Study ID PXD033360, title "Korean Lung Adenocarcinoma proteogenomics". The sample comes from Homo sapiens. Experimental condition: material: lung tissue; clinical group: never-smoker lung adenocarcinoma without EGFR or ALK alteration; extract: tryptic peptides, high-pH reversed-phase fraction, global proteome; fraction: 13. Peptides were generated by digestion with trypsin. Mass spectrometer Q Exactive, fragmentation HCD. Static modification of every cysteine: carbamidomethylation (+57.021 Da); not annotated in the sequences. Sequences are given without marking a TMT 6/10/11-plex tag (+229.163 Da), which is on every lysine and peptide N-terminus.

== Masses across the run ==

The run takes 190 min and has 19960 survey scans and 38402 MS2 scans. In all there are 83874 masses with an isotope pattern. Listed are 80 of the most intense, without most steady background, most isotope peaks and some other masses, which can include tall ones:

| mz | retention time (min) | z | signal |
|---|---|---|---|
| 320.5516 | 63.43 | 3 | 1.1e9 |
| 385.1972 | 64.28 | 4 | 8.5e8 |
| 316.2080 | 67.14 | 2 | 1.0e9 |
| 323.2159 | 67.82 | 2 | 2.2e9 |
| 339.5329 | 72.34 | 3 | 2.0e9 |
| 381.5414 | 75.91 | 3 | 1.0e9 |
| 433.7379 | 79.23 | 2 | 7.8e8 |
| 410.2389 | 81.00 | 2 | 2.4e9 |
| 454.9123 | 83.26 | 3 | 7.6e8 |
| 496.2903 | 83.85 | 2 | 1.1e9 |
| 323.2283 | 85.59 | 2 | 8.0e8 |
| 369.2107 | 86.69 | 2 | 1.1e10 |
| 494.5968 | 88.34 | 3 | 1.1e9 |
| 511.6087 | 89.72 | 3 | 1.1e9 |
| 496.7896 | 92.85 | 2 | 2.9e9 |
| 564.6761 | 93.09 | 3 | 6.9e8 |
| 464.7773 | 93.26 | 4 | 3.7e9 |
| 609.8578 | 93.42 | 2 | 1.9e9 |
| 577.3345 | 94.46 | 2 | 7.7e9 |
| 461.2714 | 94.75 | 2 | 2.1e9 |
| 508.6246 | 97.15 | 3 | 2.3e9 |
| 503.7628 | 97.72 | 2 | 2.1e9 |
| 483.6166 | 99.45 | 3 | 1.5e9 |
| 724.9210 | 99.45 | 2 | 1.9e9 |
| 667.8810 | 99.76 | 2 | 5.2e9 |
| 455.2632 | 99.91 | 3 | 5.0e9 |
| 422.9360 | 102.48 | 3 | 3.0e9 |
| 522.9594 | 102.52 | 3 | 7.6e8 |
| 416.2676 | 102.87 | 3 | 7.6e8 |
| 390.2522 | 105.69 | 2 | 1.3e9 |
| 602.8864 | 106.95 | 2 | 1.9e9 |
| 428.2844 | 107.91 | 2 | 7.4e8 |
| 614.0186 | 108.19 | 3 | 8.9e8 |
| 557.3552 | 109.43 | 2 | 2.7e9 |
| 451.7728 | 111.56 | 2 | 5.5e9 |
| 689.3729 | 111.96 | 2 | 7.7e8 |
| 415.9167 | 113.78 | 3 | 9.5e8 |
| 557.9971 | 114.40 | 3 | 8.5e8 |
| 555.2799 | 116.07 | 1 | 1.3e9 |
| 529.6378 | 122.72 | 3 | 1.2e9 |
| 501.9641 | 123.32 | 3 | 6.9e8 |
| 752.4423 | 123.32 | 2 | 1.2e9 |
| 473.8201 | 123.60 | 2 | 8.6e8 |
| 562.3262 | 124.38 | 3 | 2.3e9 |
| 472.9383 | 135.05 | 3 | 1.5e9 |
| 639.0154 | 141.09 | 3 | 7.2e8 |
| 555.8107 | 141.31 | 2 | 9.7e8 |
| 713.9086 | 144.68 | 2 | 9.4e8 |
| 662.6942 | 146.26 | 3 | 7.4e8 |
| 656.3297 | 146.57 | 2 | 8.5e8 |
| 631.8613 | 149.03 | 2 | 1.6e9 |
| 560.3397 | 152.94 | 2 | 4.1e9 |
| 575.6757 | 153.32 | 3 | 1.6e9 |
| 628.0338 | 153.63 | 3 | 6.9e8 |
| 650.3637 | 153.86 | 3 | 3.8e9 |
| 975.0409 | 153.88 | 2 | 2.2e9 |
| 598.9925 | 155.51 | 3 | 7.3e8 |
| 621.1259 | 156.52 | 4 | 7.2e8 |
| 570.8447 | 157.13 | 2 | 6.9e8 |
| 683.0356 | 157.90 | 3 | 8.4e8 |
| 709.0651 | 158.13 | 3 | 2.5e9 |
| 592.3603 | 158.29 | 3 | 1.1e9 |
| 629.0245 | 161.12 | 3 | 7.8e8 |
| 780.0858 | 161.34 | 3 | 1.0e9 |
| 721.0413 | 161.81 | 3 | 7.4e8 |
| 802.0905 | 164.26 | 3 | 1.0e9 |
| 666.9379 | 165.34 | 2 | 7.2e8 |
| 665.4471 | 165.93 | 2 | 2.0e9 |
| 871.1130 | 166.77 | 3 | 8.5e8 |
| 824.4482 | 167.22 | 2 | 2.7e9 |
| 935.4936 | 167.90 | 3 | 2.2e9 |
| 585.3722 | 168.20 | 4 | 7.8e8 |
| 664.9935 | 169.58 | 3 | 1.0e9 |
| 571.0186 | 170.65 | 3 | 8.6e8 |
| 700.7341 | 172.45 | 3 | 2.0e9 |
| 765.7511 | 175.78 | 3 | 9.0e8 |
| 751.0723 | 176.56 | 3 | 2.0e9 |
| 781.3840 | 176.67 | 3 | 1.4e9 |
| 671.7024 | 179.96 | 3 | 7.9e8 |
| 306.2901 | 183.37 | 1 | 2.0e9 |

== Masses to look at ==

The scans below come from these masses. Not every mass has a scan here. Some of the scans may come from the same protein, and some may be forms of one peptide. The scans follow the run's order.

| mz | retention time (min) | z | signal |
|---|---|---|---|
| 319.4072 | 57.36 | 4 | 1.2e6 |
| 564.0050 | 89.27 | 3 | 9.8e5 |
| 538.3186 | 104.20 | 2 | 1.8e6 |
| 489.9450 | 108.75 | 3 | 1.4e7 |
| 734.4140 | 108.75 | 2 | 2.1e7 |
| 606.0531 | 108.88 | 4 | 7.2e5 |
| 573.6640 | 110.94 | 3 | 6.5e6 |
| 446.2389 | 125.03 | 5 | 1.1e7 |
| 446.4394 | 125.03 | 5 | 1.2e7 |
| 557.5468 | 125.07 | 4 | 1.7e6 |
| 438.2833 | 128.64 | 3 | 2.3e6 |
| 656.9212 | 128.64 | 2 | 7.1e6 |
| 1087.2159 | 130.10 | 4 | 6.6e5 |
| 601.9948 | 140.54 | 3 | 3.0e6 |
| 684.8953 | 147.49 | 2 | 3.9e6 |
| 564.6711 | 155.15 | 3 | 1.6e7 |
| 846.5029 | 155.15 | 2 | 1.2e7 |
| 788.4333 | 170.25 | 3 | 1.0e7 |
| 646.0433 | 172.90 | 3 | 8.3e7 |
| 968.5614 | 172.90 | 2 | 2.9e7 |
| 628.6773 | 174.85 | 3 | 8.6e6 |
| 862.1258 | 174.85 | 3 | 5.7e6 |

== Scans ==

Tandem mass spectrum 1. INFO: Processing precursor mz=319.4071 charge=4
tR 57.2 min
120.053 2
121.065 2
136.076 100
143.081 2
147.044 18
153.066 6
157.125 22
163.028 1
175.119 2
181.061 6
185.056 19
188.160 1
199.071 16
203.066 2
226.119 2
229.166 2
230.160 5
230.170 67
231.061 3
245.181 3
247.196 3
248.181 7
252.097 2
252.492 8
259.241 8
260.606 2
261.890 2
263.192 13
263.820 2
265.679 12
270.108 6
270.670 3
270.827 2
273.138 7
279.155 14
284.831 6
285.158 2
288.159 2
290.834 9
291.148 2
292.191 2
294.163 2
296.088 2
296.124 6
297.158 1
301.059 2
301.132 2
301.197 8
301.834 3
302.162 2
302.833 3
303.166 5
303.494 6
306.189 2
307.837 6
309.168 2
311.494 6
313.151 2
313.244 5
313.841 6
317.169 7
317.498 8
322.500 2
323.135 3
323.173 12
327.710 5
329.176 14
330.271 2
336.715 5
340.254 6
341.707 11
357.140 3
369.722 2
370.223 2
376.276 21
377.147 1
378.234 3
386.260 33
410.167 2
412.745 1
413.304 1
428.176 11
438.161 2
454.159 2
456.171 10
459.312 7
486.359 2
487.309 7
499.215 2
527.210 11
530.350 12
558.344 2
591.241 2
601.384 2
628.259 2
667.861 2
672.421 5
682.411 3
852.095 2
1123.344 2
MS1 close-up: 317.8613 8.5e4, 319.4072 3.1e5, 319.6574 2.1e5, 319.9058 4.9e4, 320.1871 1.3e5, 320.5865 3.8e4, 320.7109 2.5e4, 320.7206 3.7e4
Peptide matches: unidentified

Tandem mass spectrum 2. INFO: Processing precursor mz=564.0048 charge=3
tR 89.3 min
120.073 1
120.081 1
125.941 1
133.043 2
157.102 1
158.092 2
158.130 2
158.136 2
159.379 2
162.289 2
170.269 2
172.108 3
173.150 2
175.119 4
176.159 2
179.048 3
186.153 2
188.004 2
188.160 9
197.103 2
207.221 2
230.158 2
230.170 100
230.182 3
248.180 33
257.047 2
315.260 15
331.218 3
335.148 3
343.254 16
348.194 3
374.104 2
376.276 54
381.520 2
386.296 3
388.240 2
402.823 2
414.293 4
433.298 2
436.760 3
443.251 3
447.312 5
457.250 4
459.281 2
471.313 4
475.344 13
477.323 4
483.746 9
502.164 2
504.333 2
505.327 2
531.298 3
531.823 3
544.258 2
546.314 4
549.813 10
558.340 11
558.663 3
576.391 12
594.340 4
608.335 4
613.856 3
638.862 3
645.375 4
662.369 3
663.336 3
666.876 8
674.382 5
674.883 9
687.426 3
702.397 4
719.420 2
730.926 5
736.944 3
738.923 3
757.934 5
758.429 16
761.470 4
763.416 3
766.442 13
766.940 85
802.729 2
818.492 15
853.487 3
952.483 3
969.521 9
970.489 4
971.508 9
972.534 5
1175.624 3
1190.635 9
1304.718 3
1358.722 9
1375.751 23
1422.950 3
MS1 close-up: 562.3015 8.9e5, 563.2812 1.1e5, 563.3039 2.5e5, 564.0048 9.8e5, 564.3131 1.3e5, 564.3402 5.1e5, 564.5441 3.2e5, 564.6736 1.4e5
Peptide matches:
#1 LAGSSGR(me)GGQTVK, probable
Fragment matches: 230.170 [intact tag] | 315.260 [a1] | 343.254 [b1] | 376.276 [y1] | 386.296 [a2] | 414.293 [b2] | 436.760 [b7 2+] | 471.313 [b3] | 475.344 [y2] | 558.340 [b4] | 576.391 [y3] | 608.335 [b11 2+] | 638.862 [y11 2+] | 645.375 [b5] | 674.382 [y12 2+] | 687.426 [y4-NH3] | 702.397 [b6] | 761.470 [y5] | 818.492 [y6] | 969.521 [b9-NH3]

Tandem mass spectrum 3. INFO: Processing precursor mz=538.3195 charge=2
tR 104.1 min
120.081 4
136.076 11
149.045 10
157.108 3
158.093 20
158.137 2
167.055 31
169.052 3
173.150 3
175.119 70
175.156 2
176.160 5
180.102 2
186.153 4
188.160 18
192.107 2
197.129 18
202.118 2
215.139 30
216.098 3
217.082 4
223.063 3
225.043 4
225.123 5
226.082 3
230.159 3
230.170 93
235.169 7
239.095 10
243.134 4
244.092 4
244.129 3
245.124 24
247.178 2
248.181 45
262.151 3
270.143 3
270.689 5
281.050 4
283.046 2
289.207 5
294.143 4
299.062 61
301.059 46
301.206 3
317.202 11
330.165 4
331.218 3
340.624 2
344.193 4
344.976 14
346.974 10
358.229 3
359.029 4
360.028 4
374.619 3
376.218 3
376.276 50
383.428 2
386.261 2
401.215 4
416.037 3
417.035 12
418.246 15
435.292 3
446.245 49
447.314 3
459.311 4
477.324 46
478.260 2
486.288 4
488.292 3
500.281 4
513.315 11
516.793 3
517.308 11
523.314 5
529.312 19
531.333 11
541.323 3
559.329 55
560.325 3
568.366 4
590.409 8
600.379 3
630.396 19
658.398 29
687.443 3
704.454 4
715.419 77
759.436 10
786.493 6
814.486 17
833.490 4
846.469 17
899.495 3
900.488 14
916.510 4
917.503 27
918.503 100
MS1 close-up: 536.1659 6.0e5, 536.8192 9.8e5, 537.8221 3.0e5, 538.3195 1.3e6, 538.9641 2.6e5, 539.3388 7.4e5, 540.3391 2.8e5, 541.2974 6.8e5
Peptide matches:
#1 SEIVGVSR, secure
Fragment matches: 157.108 [y1-H2O] | 158.093 [y1-NH3] | 175.119 [y1] | 230.170 [intact tag] | 244.129 [int GVS] | 245.124 [y2-NH3] | 262.151 [y2] | 289.207 [a1] | 317.202 [b1] | 344.193 [y3-NH3] | 401.215 [y4-NH3] | 446.245 [b2] | 500.281 [y5-NH3] | 517.308 [y5] | 529.312 [precursor-H2O 2+] | 531.333 [a3] | 541.323 [b3-H2O] | 559.329 [b3] | 630.396 [y6] | 658.398 [b4] | 715.419 [b5] | 759.436 [y7] | 786.493 [a6] | 814.486 [b6]

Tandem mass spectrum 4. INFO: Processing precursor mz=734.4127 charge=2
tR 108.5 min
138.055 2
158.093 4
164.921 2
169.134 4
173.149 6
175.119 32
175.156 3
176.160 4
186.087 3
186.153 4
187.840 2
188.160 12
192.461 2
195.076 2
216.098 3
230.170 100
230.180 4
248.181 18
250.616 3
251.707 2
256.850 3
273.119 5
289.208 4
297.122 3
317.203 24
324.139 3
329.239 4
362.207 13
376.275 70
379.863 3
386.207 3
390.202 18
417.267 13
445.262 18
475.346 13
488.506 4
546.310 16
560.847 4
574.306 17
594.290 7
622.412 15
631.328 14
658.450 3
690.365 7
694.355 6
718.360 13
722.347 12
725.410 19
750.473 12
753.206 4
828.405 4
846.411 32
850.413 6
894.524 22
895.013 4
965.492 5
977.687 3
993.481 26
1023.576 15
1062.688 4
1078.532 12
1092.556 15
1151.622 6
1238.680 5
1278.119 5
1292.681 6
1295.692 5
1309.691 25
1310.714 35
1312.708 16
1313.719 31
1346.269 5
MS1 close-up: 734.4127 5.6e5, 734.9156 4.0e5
Peptide matches:
#1 SQEGSQFVK, secure
Fragment matches: 216.098 [int SQ] | 230.170 [intact tag] | 273.119 [int GSQ] | 289.208 [a1] | 317.203 [b1] | 376.275 [y1] | 417.267 [a2] | 445.262 [b2] | 475.346 [y2] | 546.310 [a3] | 574.306 [b3] | 622.412 [y3] | 631.328 [b4] | 690.365 [a5] | 718.360 [b5] | 725.410 [precursor-H2O 2+] | 750.473 [y4] | 828.405 [b6-H2O] | 846.411 [b6] | 894.524 [y6] | 965.492 [a7] | 993.481 [b7] | 1023.576 [y7] | 1092.556 [b8] | 1151.622 [y8]
Likely interfering peptide: CFGQQTNLDR/2 at m/z 734.37, with 175.119 [y1] | 594.290 [b3] | 722.347 [b4] | 850.413 [b5] | 1078.532 [y9]

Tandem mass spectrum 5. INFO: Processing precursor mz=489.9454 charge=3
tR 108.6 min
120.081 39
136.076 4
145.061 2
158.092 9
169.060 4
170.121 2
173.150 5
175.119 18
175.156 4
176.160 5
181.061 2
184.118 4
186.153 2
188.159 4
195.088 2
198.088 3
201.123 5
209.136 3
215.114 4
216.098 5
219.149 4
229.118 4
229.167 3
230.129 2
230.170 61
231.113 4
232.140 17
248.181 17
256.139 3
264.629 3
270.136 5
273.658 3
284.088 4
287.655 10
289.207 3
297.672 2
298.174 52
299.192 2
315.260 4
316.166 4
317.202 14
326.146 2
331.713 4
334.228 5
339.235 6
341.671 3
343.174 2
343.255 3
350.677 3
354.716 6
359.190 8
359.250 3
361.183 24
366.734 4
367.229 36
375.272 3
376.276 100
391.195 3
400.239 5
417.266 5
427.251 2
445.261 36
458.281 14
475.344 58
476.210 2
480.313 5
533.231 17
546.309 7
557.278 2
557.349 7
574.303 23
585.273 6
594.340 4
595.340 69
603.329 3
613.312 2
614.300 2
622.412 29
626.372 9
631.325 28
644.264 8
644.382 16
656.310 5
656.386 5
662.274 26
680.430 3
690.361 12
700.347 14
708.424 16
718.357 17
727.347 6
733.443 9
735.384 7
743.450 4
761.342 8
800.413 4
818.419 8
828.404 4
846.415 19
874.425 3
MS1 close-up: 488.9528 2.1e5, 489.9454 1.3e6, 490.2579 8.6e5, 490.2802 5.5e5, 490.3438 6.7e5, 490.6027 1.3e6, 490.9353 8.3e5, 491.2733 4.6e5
Same neutral mass as scan 4, at another charge and at about the same time. The peaks in common include scan 4's b2, b3, b4, b5, b6, y1, y2 and y3.
Peptide matches:
#1 SQEGSQFVK, secure
Fragment matches: 120.081 [imm F] | 145.061 [int GS] | 198.088 [int SQ-H2O] | 216.098 [int SQ] | 230.170 [intact tag] | 289.207 [a1] | 317.202 [b1] | 359.250 [y1-NH3] | 367.229 [y4-NH3 2+] | 376.276 [y1] | 417.266 [a2] | 427.251 [b2-H2O] | 445.261 [b2] | 475.344 [y2] | 546.309 [a3] | 557.278 [b3-NH3] | 574.303 [b3] | 603.329 [a4] | 613.312 [b4-H2O] | 614.300 [b4-NH3] | 622.412 [y3] | 631.325 [b4] | 690.361 [a5] | 700.347 [b5-H2O] | 718.357 [b5] | 733.443 [y4-NH3] | 818.419 [a6] | 828.404 [b6-H2O] | 846.415 [b6]
Likely interfering peptide: IDVSVAAGHTDR/3 at m/z 490.60, with 175.119 [y1] | 391.195 [y3] | 458.281 [b2] | 557.349 [b3] | 585.273 [y5] | 644.382 [b4] | 656.310 [y6] | 727.347 [y7] | 743.450 [b5]

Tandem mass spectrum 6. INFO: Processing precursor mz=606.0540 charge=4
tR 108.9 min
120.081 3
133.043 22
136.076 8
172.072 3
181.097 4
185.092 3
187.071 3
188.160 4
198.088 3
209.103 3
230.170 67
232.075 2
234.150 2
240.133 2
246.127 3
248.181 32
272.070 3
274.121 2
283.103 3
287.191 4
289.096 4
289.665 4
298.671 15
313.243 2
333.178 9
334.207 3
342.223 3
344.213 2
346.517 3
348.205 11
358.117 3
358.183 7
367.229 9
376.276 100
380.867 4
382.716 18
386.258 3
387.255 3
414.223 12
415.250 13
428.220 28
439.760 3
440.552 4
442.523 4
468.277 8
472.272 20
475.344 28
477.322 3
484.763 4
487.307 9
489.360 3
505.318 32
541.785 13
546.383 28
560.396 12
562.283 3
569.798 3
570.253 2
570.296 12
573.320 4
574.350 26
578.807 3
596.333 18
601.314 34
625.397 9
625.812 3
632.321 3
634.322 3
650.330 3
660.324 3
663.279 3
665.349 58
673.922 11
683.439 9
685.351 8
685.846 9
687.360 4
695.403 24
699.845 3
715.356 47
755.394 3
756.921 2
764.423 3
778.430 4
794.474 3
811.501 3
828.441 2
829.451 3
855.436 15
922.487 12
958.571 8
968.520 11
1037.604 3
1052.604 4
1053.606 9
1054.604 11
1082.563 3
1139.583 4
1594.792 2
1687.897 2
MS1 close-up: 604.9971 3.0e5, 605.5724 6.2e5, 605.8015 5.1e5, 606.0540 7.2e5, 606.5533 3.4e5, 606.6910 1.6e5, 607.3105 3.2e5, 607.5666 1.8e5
Peptide matches:
#1 HTQVCINGQCAGSICEK with an M+1 precursor, secure
Fragment matches: 133.043 [imm C(cam)] | 172.072 [int NG] | 230.170 [intact tag] | 232.075 [int CA] | 246.127 [int CI-CO] | 274.121 [int CI] | 289.096 [int QC] | 289.665 [b3-H2O 2+] | 298.671 [b3 2+] | 333.178 [y3 2+] | 348.205 [b4 2+] | 367.229 [b1] | 376.276 [y1] | 428.220 [b5 2+] | 468.277 [b2] | 484.763 [b6 2+] | 487.307 [y2-H2O] | 505.318 [y2] | 541.785 [b7 2+] | 570.296 [b8 2+] | 596.333 [b3] | 625.812 [b9-NH3 2+] | 634.322 [b9 2+] | 665.349 [y3] | 695.403 [b4] | 778.430 [y4] | 855.436 [b5] | 922.487 [y6] | 968.520 [b6] | 1082.563 [b7] | 1139.583 [b8]

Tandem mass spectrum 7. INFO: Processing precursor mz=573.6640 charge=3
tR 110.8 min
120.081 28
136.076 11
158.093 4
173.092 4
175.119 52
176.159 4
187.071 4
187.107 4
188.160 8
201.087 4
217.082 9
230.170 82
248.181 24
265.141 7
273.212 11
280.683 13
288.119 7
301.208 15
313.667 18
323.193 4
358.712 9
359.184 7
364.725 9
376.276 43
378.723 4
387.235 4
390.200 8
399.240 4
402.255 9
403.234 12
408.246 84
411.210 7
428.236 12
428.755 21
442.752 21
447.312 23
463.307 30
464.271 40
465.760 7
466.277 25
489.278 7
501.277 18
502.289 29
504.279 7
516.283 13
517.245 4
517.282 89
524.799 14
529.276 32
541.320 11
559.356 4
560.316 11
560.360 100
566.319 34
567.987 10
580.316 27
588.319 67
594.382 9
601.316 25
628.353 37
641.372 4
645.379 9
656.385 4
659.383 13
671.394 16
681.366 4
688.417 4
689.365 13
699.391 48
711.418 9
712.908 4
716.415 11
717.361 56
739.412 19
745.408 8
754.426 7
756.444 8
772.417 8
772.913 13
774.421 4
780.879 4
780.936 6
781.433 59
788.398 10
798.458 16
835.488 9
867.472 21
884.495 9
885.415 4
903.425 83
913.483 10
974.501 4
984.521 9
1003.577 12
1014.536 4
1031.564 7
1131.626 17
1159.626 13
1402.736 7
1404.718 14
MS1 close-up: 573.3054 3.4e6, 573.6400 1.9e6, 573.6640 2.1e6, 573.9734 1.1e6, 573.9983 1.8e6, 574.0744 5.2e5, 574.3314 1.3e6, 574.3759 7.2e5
Peptide matches:
#1 CRPLQFQPSK, secure
Fragment matches: 120.081 [imm F] | 230.170 [intact tag] | 265.141 [b2-NH3 2+] | 280.683 [y3 2+] | 313.667 [b3-NH3 2+] | 376.276 [y1] | 378.723 [b4 2+] | 390.200 [b1] | 442.752 [b5 2+] | 463.307 [y2] | 516.283 [b6 2+] | 529.276 [b2-NH3] | 560.360 [y3] | 567.987 [precursor-NH3 3+] | 580.316 [b7 2+] | 656.385 [y9-H2O 2+] | 671.394 [y4-NH3] | 688.417 [y4] | 739.412 [b4-NH3] | 756.444 [b4] | 835.488 [y5] | 867.472 [b5-NH3] | 884.495 [b5] | 1014.536 [b6-NH3] | 1031.564 [b6] | 1131.626 [a7] | 1159.626 [b7]

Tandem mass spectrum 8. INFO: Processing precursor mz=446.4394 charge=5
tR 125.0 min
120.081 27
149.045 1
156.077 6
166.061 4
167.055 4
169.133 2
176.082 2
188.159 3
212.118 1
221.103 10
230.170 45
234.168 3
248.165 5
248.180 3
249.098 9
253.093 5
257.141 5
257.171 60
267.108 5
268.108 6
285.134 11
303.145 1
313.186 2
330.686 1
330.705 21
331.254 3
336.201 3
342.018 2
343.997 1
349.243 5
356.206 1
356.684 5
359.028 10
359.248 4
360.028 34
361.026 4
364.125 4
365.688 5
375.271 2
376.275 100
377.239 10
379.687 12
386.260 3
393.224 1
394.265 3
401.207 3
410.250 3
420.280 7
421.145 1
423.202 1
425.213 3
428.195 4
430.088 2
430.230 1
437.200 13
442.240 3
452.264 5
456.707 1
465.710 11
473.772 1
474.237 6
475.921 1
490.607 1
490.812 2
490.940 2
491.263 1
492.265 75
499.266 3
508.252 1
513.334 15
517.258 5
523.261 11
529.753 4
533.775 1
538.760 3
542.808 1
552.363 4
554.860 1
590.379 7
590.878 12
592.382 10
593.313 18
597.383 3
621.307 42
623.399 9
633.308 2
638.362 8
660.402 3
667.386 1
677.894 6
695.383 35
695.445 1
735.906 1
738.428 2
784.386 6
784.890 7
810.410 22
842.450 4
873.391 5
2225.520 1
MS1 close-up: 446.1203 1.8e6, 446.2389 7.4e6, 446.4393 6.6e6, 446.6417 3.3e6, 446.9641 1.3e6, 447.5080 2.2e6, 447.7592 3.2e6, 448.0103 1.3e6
Peptide matches:
#1 FDEHDGPVRGIDFHK with an M+1 precursor, secure
Fragment matches: 120.081 [imm F] | 230.170 [intact tag] | 249.098 [int EH-H2O] | 253.093 [int HD] | 257.141 [int FH-CO] | 257.171 [y2 2+] | 267.108 [int EH] | 285.134 [int FH] | 330.705 [y3 2+] | 349.243 [a1] | 359.248 [y1-NH3] | 376.275 [y1] | 377.239 [b1] | 379.687 [b4 2+] | 410.250 [int GPVR] | 428.195 [b5-H2O 2+] | 437.200 [b5 2+] | 442.240 [int RGID] | 452.264 [y10 3+] | 456.707 [b6-H2O 2+] | 465.710 [b6 2+] | 490.607 [y11 3+] | 490.940 [y11 3+ isotope] | 492.265 [b2] | 513.334 [y2] | 523.261 [b12 3+] | 542.808 [y7-NH3 2+] | 593.313 [a3] | 621.307 [b3] | 633.308 [b9-NH3 2+] | 638.362 [int PVRGID] | 660.402 [y3] | 677.894 [y10 2+] | 784.386 [b12 2+] | 784.890 [b12 2+ isotope] | 873.391 [b5]

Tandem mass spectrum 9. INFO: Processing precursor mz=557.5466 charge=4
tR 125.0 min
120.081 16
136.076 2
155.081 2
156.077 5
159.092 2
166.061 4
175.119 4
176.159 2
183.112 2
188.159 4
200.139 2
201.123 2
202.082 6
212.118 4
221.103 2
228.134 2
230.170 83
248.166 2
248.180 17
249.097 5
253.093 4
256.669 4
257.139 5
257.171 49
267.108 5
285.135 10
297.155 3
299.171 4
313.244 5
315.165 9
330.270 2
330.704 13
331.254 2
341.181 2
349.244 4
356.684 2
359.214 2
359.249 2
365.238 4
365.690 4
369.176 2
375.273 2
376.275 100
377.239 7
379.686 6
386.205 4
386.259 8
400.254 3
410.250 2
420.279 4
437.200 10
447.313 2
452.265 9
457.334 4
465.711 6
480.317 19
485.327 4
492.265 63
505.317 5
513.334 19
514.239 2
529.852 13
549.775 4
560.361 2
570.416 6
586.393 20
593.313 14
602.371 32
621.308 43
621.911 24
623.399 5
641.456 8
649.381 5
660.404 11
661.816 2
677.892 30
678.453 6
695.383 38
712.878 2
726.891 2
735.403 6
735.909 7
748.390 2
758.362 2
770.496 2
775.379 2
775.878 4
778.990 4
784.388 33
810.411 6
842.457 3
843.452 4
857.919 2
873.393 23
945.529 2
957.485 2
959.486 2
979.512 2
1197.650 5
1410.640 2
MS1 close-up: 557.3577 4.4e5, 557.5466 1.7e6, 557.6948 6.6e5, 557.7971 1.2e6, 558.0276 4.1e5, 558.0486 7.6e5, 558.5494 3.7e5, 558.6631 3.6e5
Peptide matches:
#1 FDEHDGPVRGIDFHK, secure
Fragment matches: 120.081 [imm F] | 155.081 [int GP] | 230.170 [intact tag] | 249.097 [int EH-H2O] | 253.093 [int HD] | 257.139 [int FH-CO] | 257.171 [y2 2+] | 267.108 [int EH] | 285.135 [int FH] | 330.704 [y3 2+] | 349.244 [a1] | 359.249 [y1-NH3] | 369.176 [int DGPV] | 376.275 [y1] | 377.239 [b1] | 379.686 [b4 2+] | 410.250 [int GPVR] | 437.200 [b5 2+] | 452.265 [y10 3+] | 465.711 [b6 2+] | 492.265 [b2] | 513.334 [y2] | 514.239 [b7 2+] | 593.313 [a3] | 621.308 [b3] | 649.381 [y9 2+] | 660.404 [y3] | 661.816 [b10-NH3 2+] | 677.892 [y10 2+] | 726.891 [y11-NH3 2+] | 735.403 [y11 2+] | 735.909 [y11 2+ isotope] | 758.362 [b4] | 775.379 [b12-H2O 2+] | 775.878 [b12-NH3 2+] | 784.388 [b12 2+] | 857.919 [b13 2+] | 873.393 [b5] | 945.529 [y6]

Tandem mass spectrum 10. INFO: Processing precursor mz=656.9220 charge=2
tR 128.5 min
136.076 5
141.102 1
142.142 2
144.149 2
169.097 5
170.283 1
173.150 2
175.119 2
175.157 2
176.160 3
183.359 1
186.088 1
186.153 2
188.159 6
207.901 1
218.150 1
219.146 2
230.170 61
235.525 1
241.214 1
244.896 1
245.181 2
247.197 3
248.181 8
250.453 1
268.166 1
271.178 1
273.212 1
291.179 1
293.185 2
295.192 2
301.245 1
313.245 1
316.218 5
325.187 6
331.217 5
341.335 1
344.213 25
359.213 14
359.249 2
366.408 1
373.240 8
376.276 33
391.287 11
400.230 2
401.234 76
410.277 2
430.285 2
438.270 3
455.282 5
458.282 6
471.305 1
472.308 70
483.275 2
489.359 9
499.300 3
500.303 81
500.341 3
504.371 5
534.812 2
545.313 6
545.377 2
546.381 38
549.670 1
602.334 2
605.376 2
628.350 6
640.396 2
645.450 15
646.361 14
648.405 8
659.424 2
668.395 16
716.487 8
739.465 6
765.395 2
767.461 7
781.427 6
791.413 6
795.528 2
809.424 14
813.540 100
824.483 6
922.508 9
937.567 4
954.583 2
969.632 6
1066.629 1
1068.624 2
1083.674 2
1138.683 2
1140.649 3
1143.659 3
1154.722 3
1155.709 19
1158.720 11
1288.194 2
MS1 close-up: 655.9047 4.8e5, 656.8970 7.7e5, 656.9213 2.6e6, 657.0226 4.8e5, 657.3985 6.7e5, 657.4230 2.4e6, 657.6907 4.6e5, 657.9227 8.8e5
Peptide matches:
#1 NGVPAVGLK, secure
Fragment matches: 141.102 [int PA-CO] | 169.097 [int PA] | 230.170 [intact tag] | 268.166 [int VPA] | 316.218 [a1] | 325.187 [int GVPA] | 344.213 [b1] | 359.249 [y1-NH3] | 373.240 [a2] | 376.276 [y1] | 401.234 [b2] | 438.270 [int PAVGL] | 472.308 [a3] | 483.275 [b3-NH3] | 489.359 [y2] | 500.303 [b3] | 546.381 [y3] | 640.396 [a5] | 645.450 [y4] | 648.405 [precursor-NH3 2+] | 668.395 [b5] | 716.487 [y5] | 739.465 [a6] | 767.461 [b6] | 813.540 [y6] | 824.483 [b7] | 937.567 [b8] | 969.632 [y8]

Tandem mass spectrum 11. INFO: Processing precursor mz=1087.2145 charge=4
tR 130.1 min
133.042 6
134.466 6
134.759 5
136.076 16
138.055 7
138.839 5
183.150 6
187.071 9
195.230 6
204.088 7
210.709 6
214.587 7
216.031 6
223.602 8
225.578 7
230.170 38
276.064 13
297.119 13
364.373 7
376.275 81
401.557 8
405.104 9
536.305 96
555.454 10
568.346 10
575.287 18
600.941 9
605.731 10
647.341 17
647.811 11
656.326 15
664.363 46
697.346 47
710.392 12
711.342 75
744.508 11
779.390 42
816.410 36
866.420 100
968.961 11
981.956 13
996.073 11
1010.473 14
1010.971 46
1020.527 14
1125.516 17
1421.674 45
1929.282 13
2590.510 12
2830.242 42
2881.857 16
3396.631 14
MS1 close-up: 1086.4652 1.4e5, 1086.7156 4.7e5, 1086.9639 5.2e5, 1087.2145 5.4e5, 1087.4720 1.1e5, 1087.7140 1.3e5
Peptide matches:
#1 RNNCFVESGQPICGNGMVEQGEECDCGYSDQCK with an M+3 precursor, favoured
#2 RNNCFVESGQPICGNGMVEQ(deam)GEECDCGYSDQCK with an M+2 precursor, outside chance
The extra dalton could be deamidation or an isotope peak.
Fragment matches, assuming the first: 133.042 [imm C(cam)] | 136.076 [imm Y] | 187.071 [int GE] | 230.170 [intact tag] | 276.064 [int CD] | 376.275 [y1] | 405.104 [int ECD] | 536.305 [y2] | 575.287 [b7 2+] | 647.341 [y3-NH3] | 664.363 [y3] | 711.342 [b10 2+] | 779.390 [y4] | 816.410 [b12 2+] | 866.420 [y5] | 981.956 [b15 2+] | 1010.473 [b16 2+] | 1010.971 [b16 2+ isotope] | 1020.527 [b6] | 1125.516 [b18 2+] | 1421.674 [b10]

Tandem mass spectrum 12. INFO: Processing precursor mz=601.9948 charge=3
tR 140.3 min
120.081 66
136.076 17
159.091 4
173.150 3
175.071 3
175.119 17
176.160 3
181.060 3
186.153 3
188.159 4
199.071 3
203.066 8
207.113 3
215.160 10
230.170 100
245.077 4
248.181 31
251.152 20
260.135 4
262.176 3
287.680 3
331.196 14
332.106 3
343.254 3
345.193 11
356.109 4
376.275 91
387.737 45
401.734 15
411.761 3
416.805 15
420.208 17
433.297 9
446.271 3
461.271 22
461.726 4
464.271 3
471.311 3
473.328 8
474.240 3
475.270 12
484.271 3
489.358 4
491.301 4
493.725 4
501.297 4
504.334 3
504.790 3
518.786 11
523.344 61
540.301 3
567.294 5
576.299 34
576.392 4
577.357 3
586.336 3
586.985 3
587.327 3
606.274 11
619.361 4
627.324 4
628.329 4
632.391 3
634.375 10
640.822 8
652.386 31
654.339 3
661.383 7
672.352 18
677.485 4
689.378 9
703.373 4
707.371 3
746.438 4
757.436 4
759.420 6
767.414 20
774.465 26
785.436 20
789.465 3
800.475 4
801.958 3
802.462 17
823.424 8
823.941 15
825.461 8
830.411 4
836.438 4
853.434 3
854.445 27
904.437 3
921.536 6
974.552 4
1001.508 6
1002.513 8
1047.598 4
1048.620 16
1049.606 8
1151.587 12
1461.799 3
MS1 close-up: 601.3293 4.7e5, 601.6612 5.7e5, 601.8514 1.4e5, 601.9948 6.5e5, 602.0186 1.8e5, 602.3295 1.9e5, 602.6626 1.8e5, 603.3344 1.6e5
Peptide matches:
#1 RDTSLFSDEFK with an M+1 precursor, secure
Fragment matches: 120.081 [imm F] | 175.071 [int SD-CO] | 203.066 [int SD] | 230.170 [intact tag] | 245.077 [int DE] | 251.152 [b2 2+] | 262.176 [y2 2+] | 332.106 [int SDE] | 345.193 [b4 2+] | 376.275 [y1] | 401.734 [b5 2+] | 475.270 [b6 2+] | 484.271 [b2-NH3] | 501.297 [b2] | 518.786 [b7 2+] | 523.344 [y2] | 567.294 [b8-H2O 2+] | 576.299 [b8 2+] | 634.375 [y3-H2O] | 640.822 [b9 2+] | 652.386 [y3] | 661.383 [a4] | 672.352 [b4-NH3] | 689.378 [b4] | 767.414 [y4] | 774.465 [a5] | 785.436 [b5-NH3] | 802.462 [b5] | 836.438 [y5-H2O] | 854.445 [y5] | 1001.508 [y6] | 1002.513 [y6 isotope] | 1151.587 [b8]

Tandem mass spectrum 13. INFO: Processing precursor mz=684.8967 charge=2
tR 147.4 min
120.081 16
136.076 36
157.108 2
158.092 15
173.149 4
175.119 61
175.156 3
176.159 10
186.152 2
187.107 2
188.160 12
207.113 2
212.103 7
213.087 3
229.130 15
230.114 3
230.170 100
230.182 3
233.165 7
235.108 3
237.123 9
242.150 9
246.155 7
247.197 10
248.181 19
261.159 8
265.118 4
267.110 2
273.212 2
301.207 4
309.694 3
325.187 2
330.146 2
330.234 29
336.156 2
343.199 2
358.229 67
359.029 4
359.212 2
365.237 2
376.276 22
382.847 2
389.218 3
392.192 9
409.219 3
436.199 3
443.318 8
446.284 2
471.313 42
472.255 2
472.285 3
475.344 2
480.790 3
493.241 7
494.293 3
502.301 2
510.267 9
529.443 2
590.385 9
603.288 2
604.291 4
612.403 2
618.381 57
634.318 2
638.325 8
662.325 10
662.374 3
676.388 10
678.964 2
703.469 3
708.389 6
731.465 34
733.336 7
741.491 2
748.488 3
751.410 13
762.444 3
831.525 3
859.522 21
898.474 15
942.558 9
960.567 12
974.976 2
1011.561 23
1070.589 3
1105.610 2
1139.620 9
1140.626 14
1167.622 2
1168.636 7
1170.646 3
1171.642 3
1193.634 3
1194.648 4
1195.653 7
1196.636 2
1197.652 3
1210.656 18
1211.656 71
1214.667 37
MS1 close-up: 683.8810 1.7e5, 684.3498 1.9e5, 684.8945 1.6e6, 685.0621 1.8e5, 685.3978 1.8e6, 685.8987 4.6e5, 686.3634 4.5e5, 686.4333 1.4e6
Peptide matches:
#1 QLFLQTYAR, secure
Fragment matches: 120.081 [imm F] | 136.076 [imm Y] | 157.108 [y1-H2O] | 158.092 [y1-NH3] | 175.119 [y1] | 207.113 [int YA-CO] | 212.103 [int QT-H2O] | 229.130 [y2-NH3] | 230.114 [int QT] | 230.170 [intact tag] | 233.165 [int LF-CO] | 235.108 [int YA] | 237.123 [int TY-CO] | 242.150 [int LQ] | 246.155 [y2] | 261.159 [int LF] | 265.118 [int TY] | 325.187 [int LQT-H2O] | 330.234 [a1] | 336.156 [int TYA] | 343.199 [int LQT] | 358.229 [b1] | 389.218 [int FLQ] | 392.192 [y3-NH3] | 409.219 [y3] | 443.318 [a2] | 471.313 [b2] | 493.241 [y4-NH3] | 502.301 [int LFLQ] | 510.267 [y4] | 590.385 [a3] | 618.381 [b3] | 638.325 [y5] | 676.388 [precursor-NH3 2+] | 703.469 [a4] | 731.465 [b4] | 751.410 [y6] | 831.525 [a5] | 859.522 [b5] | 898.474 [y7] | 942.558 [b6-H2O] | 960.567 [b6] | 1011.561 [y8]

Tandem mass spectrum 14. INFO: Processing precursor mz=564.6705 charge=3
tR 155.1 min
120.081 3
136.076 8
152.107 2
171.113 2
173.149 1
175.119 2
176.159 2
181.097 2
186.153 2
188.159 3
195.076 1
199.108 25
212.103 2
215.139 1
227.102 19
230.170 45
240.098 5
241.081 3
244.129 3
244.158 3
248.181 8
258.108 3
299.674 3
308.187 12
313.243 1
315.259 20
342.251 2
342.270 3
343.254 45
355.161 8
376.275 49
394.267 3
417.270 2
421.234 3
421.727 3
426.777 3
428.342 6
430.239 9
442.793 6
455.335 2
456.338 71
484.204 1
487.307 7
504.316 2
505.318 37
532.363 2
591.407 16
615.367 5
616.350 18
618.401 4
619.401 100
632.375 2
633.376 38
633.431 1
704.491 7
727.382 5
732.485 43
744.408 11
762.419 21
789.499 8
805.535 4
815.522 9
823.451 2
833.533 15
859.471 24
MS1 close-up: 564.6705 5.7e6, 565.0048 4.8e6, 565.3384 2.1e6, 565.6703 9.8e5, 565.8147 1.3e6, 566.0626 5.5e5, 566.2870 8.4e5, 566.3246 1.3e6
Peptide matches:
#1 ILYLTPEQEK, secure
Fragment matches: 136.076 [imm Y] | 171.113 [int TP-CO] | 181.097 [int TP-H2O] | 199.108 [int TP] | 215.139 [int LT] | 227.102 [int PE] | 230.170 [intact tag] | 240.098 [int EQ-H2O] | 244.158 [y2-H2O 2+] | 258.108 [int EQ] | 308.187 [y3-H2O 2+] | 315.259 [a1] | 343.254 [b1] | 355.161 [int PEQ] | 376.275 [y1] | 421.234 [y5-H2O 2+] | 421.727 [y5-NH3 2+] | 428.342 [a2] | 430.239 [y5 2+] | 456.338 [b2] | 484.204 [int PEQE] | 487.307 [y2-H2O] | 505.318 [y2] | 591.407 [a3] | 615.367 [y3-H2O] | 616.350 [y3-NH3] | 619.401 [b3] | 633.376 [y3] | 704.491 [a4] | 732.485 [b4] | 744.408 [y4-H2O] | 762.419 [y4] | 805.535 [a5] | 815.522 [b5-H2O] | 833.533 [b5] | 859.471 [y5]

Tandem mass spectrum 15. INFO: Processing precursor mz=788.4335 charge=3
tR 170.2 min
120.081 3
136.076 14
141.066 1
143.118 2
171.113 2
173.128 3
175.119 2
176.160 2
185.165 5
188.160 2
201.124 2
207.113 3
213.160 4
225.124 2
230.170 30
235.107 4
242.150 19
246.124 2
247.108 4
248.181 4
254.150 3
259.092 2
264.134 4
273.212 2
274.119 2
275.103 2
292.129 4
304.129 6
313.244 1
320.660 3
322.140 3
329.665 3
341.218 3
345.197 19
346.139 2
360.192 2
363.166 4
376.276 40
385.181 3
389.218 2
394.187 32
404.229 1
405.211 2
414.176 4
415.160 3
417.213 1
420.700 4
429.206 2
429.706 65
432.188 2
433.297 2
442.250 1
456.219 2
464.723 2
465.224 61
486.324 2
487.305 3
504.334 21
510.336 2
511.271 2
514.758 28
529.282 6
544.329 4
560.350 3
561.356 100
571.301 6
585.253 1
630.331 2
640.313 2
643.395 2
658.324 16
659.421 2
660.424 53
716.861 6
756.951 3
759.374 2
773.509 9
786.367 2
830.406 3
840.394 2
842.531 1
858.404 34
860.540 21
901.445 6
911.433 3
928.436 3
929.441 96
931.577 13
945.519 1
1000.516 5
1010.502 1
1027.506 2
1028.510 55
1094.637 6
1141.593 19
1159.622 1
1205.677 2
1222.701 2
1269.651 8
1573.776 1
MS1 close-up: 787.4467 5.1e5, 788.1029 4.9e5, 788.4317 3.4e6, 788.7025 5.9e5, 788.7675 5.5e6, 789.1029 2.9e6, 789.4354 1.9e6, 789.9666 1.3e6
Peptide matches:
#1 DPSEEAAVLQYASLVGQK, secure
Fragment matches: 136.076 [imm Y] | 143.118 [int AV-CO] | 171.113 [int AV] | 173.128 [int SL-CO] | 185.165 [int VL-CO] | 201.124 [int SL] | 207.113 [int YA-CO] | 213.160 [int VL] | 230.170 [intact tag] | 235.107 [int YA] | 242.150 [int LQ] | 259.092 [int EE] | 264.134 [int QY-CO] | 292.129 [int QY] | 304.129 [int YAS-H2O] | 322.140 [int YAS] | 341.218 [int VLQ] | 345.197 [b1] | 363.166 [int QYA] | 376.276 [y1] | 405.211 [int LQY] | 442.250 [b2] | 486.324 [y2-H2O] | 487.305 [y2-NH3] | 504.334 [y2] | 511.271 [b3-H2O] | 529.282 [b3] | 544.329 [y3-NH3] | 561.356 [y3] | 585.253 [int PSEEAA] | 630.331 [a4] | 640.313 [b4-H2O] | 643.395 [y4-NH3] | 658.324 [b4] | 660.424 [y4] | 773.509 [y5] | 830.406 [a6] | 840.394 [b6-H2O] | 842.531 [y6-H2O] | 858.404 [b6] | 860.540 [y6] | 901.445 [a7] | 911.433 [b7-H2O] | 929.441 [b7] | 931.577 [y7] | 1000.516 [a8] | 1010.502 [b8-H2O] | 1028.510 [b8] | 1094.637 [y8] | 1141.593 [b9] | 1205.677 [y9-NH3] | 1222.701 [y9] | 1269.651 [b10]

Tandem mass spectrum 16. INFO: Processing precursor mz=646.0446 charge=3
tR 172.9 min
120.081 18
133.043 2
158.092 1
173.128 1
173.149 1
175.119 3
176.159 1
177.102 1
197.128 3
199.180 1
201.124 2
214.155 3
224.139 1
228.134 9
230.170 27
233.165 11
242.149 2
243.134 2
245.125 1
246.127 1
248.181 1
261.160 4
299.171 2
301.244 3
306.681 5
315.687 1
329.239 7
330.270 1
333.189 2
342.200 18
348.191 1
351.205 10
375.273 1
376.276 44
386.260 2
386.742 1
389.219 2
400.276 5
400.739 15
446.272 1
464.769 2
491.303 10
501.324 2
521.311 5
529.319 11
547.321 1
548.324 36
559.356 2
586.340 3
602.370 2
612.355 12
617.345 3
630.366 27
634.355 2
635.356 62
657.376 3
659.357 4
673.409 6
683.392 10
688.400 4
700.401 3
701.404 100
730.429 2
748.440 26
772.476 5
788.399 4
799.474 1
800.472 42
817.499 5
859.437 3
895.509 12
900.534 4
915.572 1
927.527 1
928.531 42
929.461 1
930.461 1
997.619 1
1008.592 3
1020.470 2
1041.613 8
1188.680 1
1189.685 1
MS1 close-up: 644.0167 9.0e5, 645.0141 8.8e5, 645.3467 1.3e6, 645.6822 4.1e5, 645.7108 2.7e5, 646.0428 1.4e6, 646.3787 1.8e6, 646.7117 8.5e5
Peptide matches:
#1 VAETAVQLFISGDK, secure
Fragment matches: 120.081 [imm F] | 173.128 [int IS-CO] | 201.124 [int IS] | 214.155 [int QL-CO] | 228.134 [int VQ] | 230.170 [intact tag] | 233.165 [int LF-CO] | 242.149 [int QL] | 261.160 [int LF] | 299.171 [int AVQ] | 301.244 [a1] | 329.239 [b1] | 348.191 [int FIS] | 376.276 [y1] | 389.219 [int QLF] | 400.276 [b2] | 491.303 [y2] | 501.324 [a3] | 529.319 [b3] | 548.324 [y3] | 602.370 [a4] | 612.355 [b4-H2O] | 617.345 [y4-H2O] | 630.366 [b4] | 635.356 [y4] | 673.409 [a5] | 683.392 [b5-H2O] | 701.404 [b5] | 730.429 [y5-H2O] | 748.440 [y5] | 772.476 [a6] | 800.472 [b6] | 895.509 [y6] | 900.534 [a7] | 928.531 [b7] | 1008.592 [y7] | 1041.613 [b8] | 1188.680 [b9] | 1189.685 [b9 isotope]

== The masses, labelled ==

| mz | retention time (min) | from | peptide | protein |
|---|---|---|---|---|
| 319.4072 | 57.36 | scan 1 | unlabelled | - |
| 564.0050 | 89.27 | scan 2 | LAGSSGR(me)GGQTVK | PKP2 |
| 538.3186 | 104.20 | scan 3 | SEIVGVSR | PKP2 |
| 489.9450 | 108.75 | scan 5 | SQEGSQFVK | ETF1 |
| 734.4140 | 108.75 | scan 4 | SQEGSQFVK | ETF1 |
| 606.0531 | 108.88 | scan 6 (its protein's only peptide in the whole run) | HTQVCINGQCAGSICEK with an M+1 precursor | ADAM10 (rests on one peptide) |
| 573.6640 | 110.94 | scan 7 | CRPLQFQPSK | ATE1 |
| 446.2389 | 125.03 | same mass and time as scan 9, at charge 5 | FDEHDGPVRGIDFHK | COPA |
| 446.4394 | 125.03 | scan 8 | FDEHDGPVRGIDFHK with an M+1 precursor | COPA |
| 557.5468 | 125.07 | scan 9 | FDEHDGPVRGIDFHK | COPA |
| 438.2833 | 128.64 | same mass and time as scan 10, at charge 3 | NGVPAVGLK | COPA |
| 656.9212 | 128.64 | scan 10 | NGVPAVGLK | COPA |
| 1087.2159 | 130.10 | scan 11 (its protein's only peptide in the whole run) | RNNCFVESGQPICGNGMVEQGEECDCGYSDQCK with an M+3 precursor (uncertain) | ADAM10 (rests on one peptide) |
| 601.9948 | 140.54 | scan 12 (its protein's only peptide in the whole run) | RDTSLFSDEFK with an M+1 precursor | ADAM10 (rests on one peptide) |
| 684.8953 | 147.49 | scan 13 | QLFLQTYAR | COPA |
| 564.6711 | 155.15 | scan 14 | ILYLTPEQEK | ETF1 |
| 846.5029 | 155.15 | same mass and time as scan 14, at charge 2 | ILYLTPEQEK | ETF1 |
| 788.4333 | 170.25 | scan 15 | DPSEEAAVLQYASLVGQK | ATE1 |
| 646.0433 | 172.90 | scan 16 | VAETAVQLFISGDK | ETF1 |
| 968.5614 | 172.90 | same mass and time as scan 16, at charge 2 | VAETAVQLFISGDK | ETF1 |
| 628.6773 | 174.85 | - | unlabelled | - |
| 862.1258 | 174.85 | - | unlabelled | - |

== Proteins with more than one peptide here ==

- Scans 2 and 3: 2 peptides of Plakophilin-2 (PKP2, Q99959). These scans cover residues 40-52 and 197-204 of its 881 residues.
- Scans 4, 5, 14 and 16: 3 peptides of Eukaryotic peptide chain release factor subunit 1 (ETF1, P62495). These scans cover residues 205-218, 343-352 and 396-404 of its 437 residues.
- Scans 6, 11 and 12: 3 peptides of Disintegrin and metalloproteinase domain-containing protein 10 (ADAM10, O14672). These scans cover residues 77-87, 448-480 and 558-574 of its 748 residues.
- Scans 7 and 15: 2 peptides of Arginyl-tRNA--protein transferase 1 (ATE1, O95260). These scans cover residues 79-88 and 491-508 of its 518 residues.
- Scans 8, 9, 10 and 13: 3 peptides of Coatomer subunit alpha (COPA, P53621). These scans cover residues 47-61, 957-965 and 994-1002 of its 1224 residues.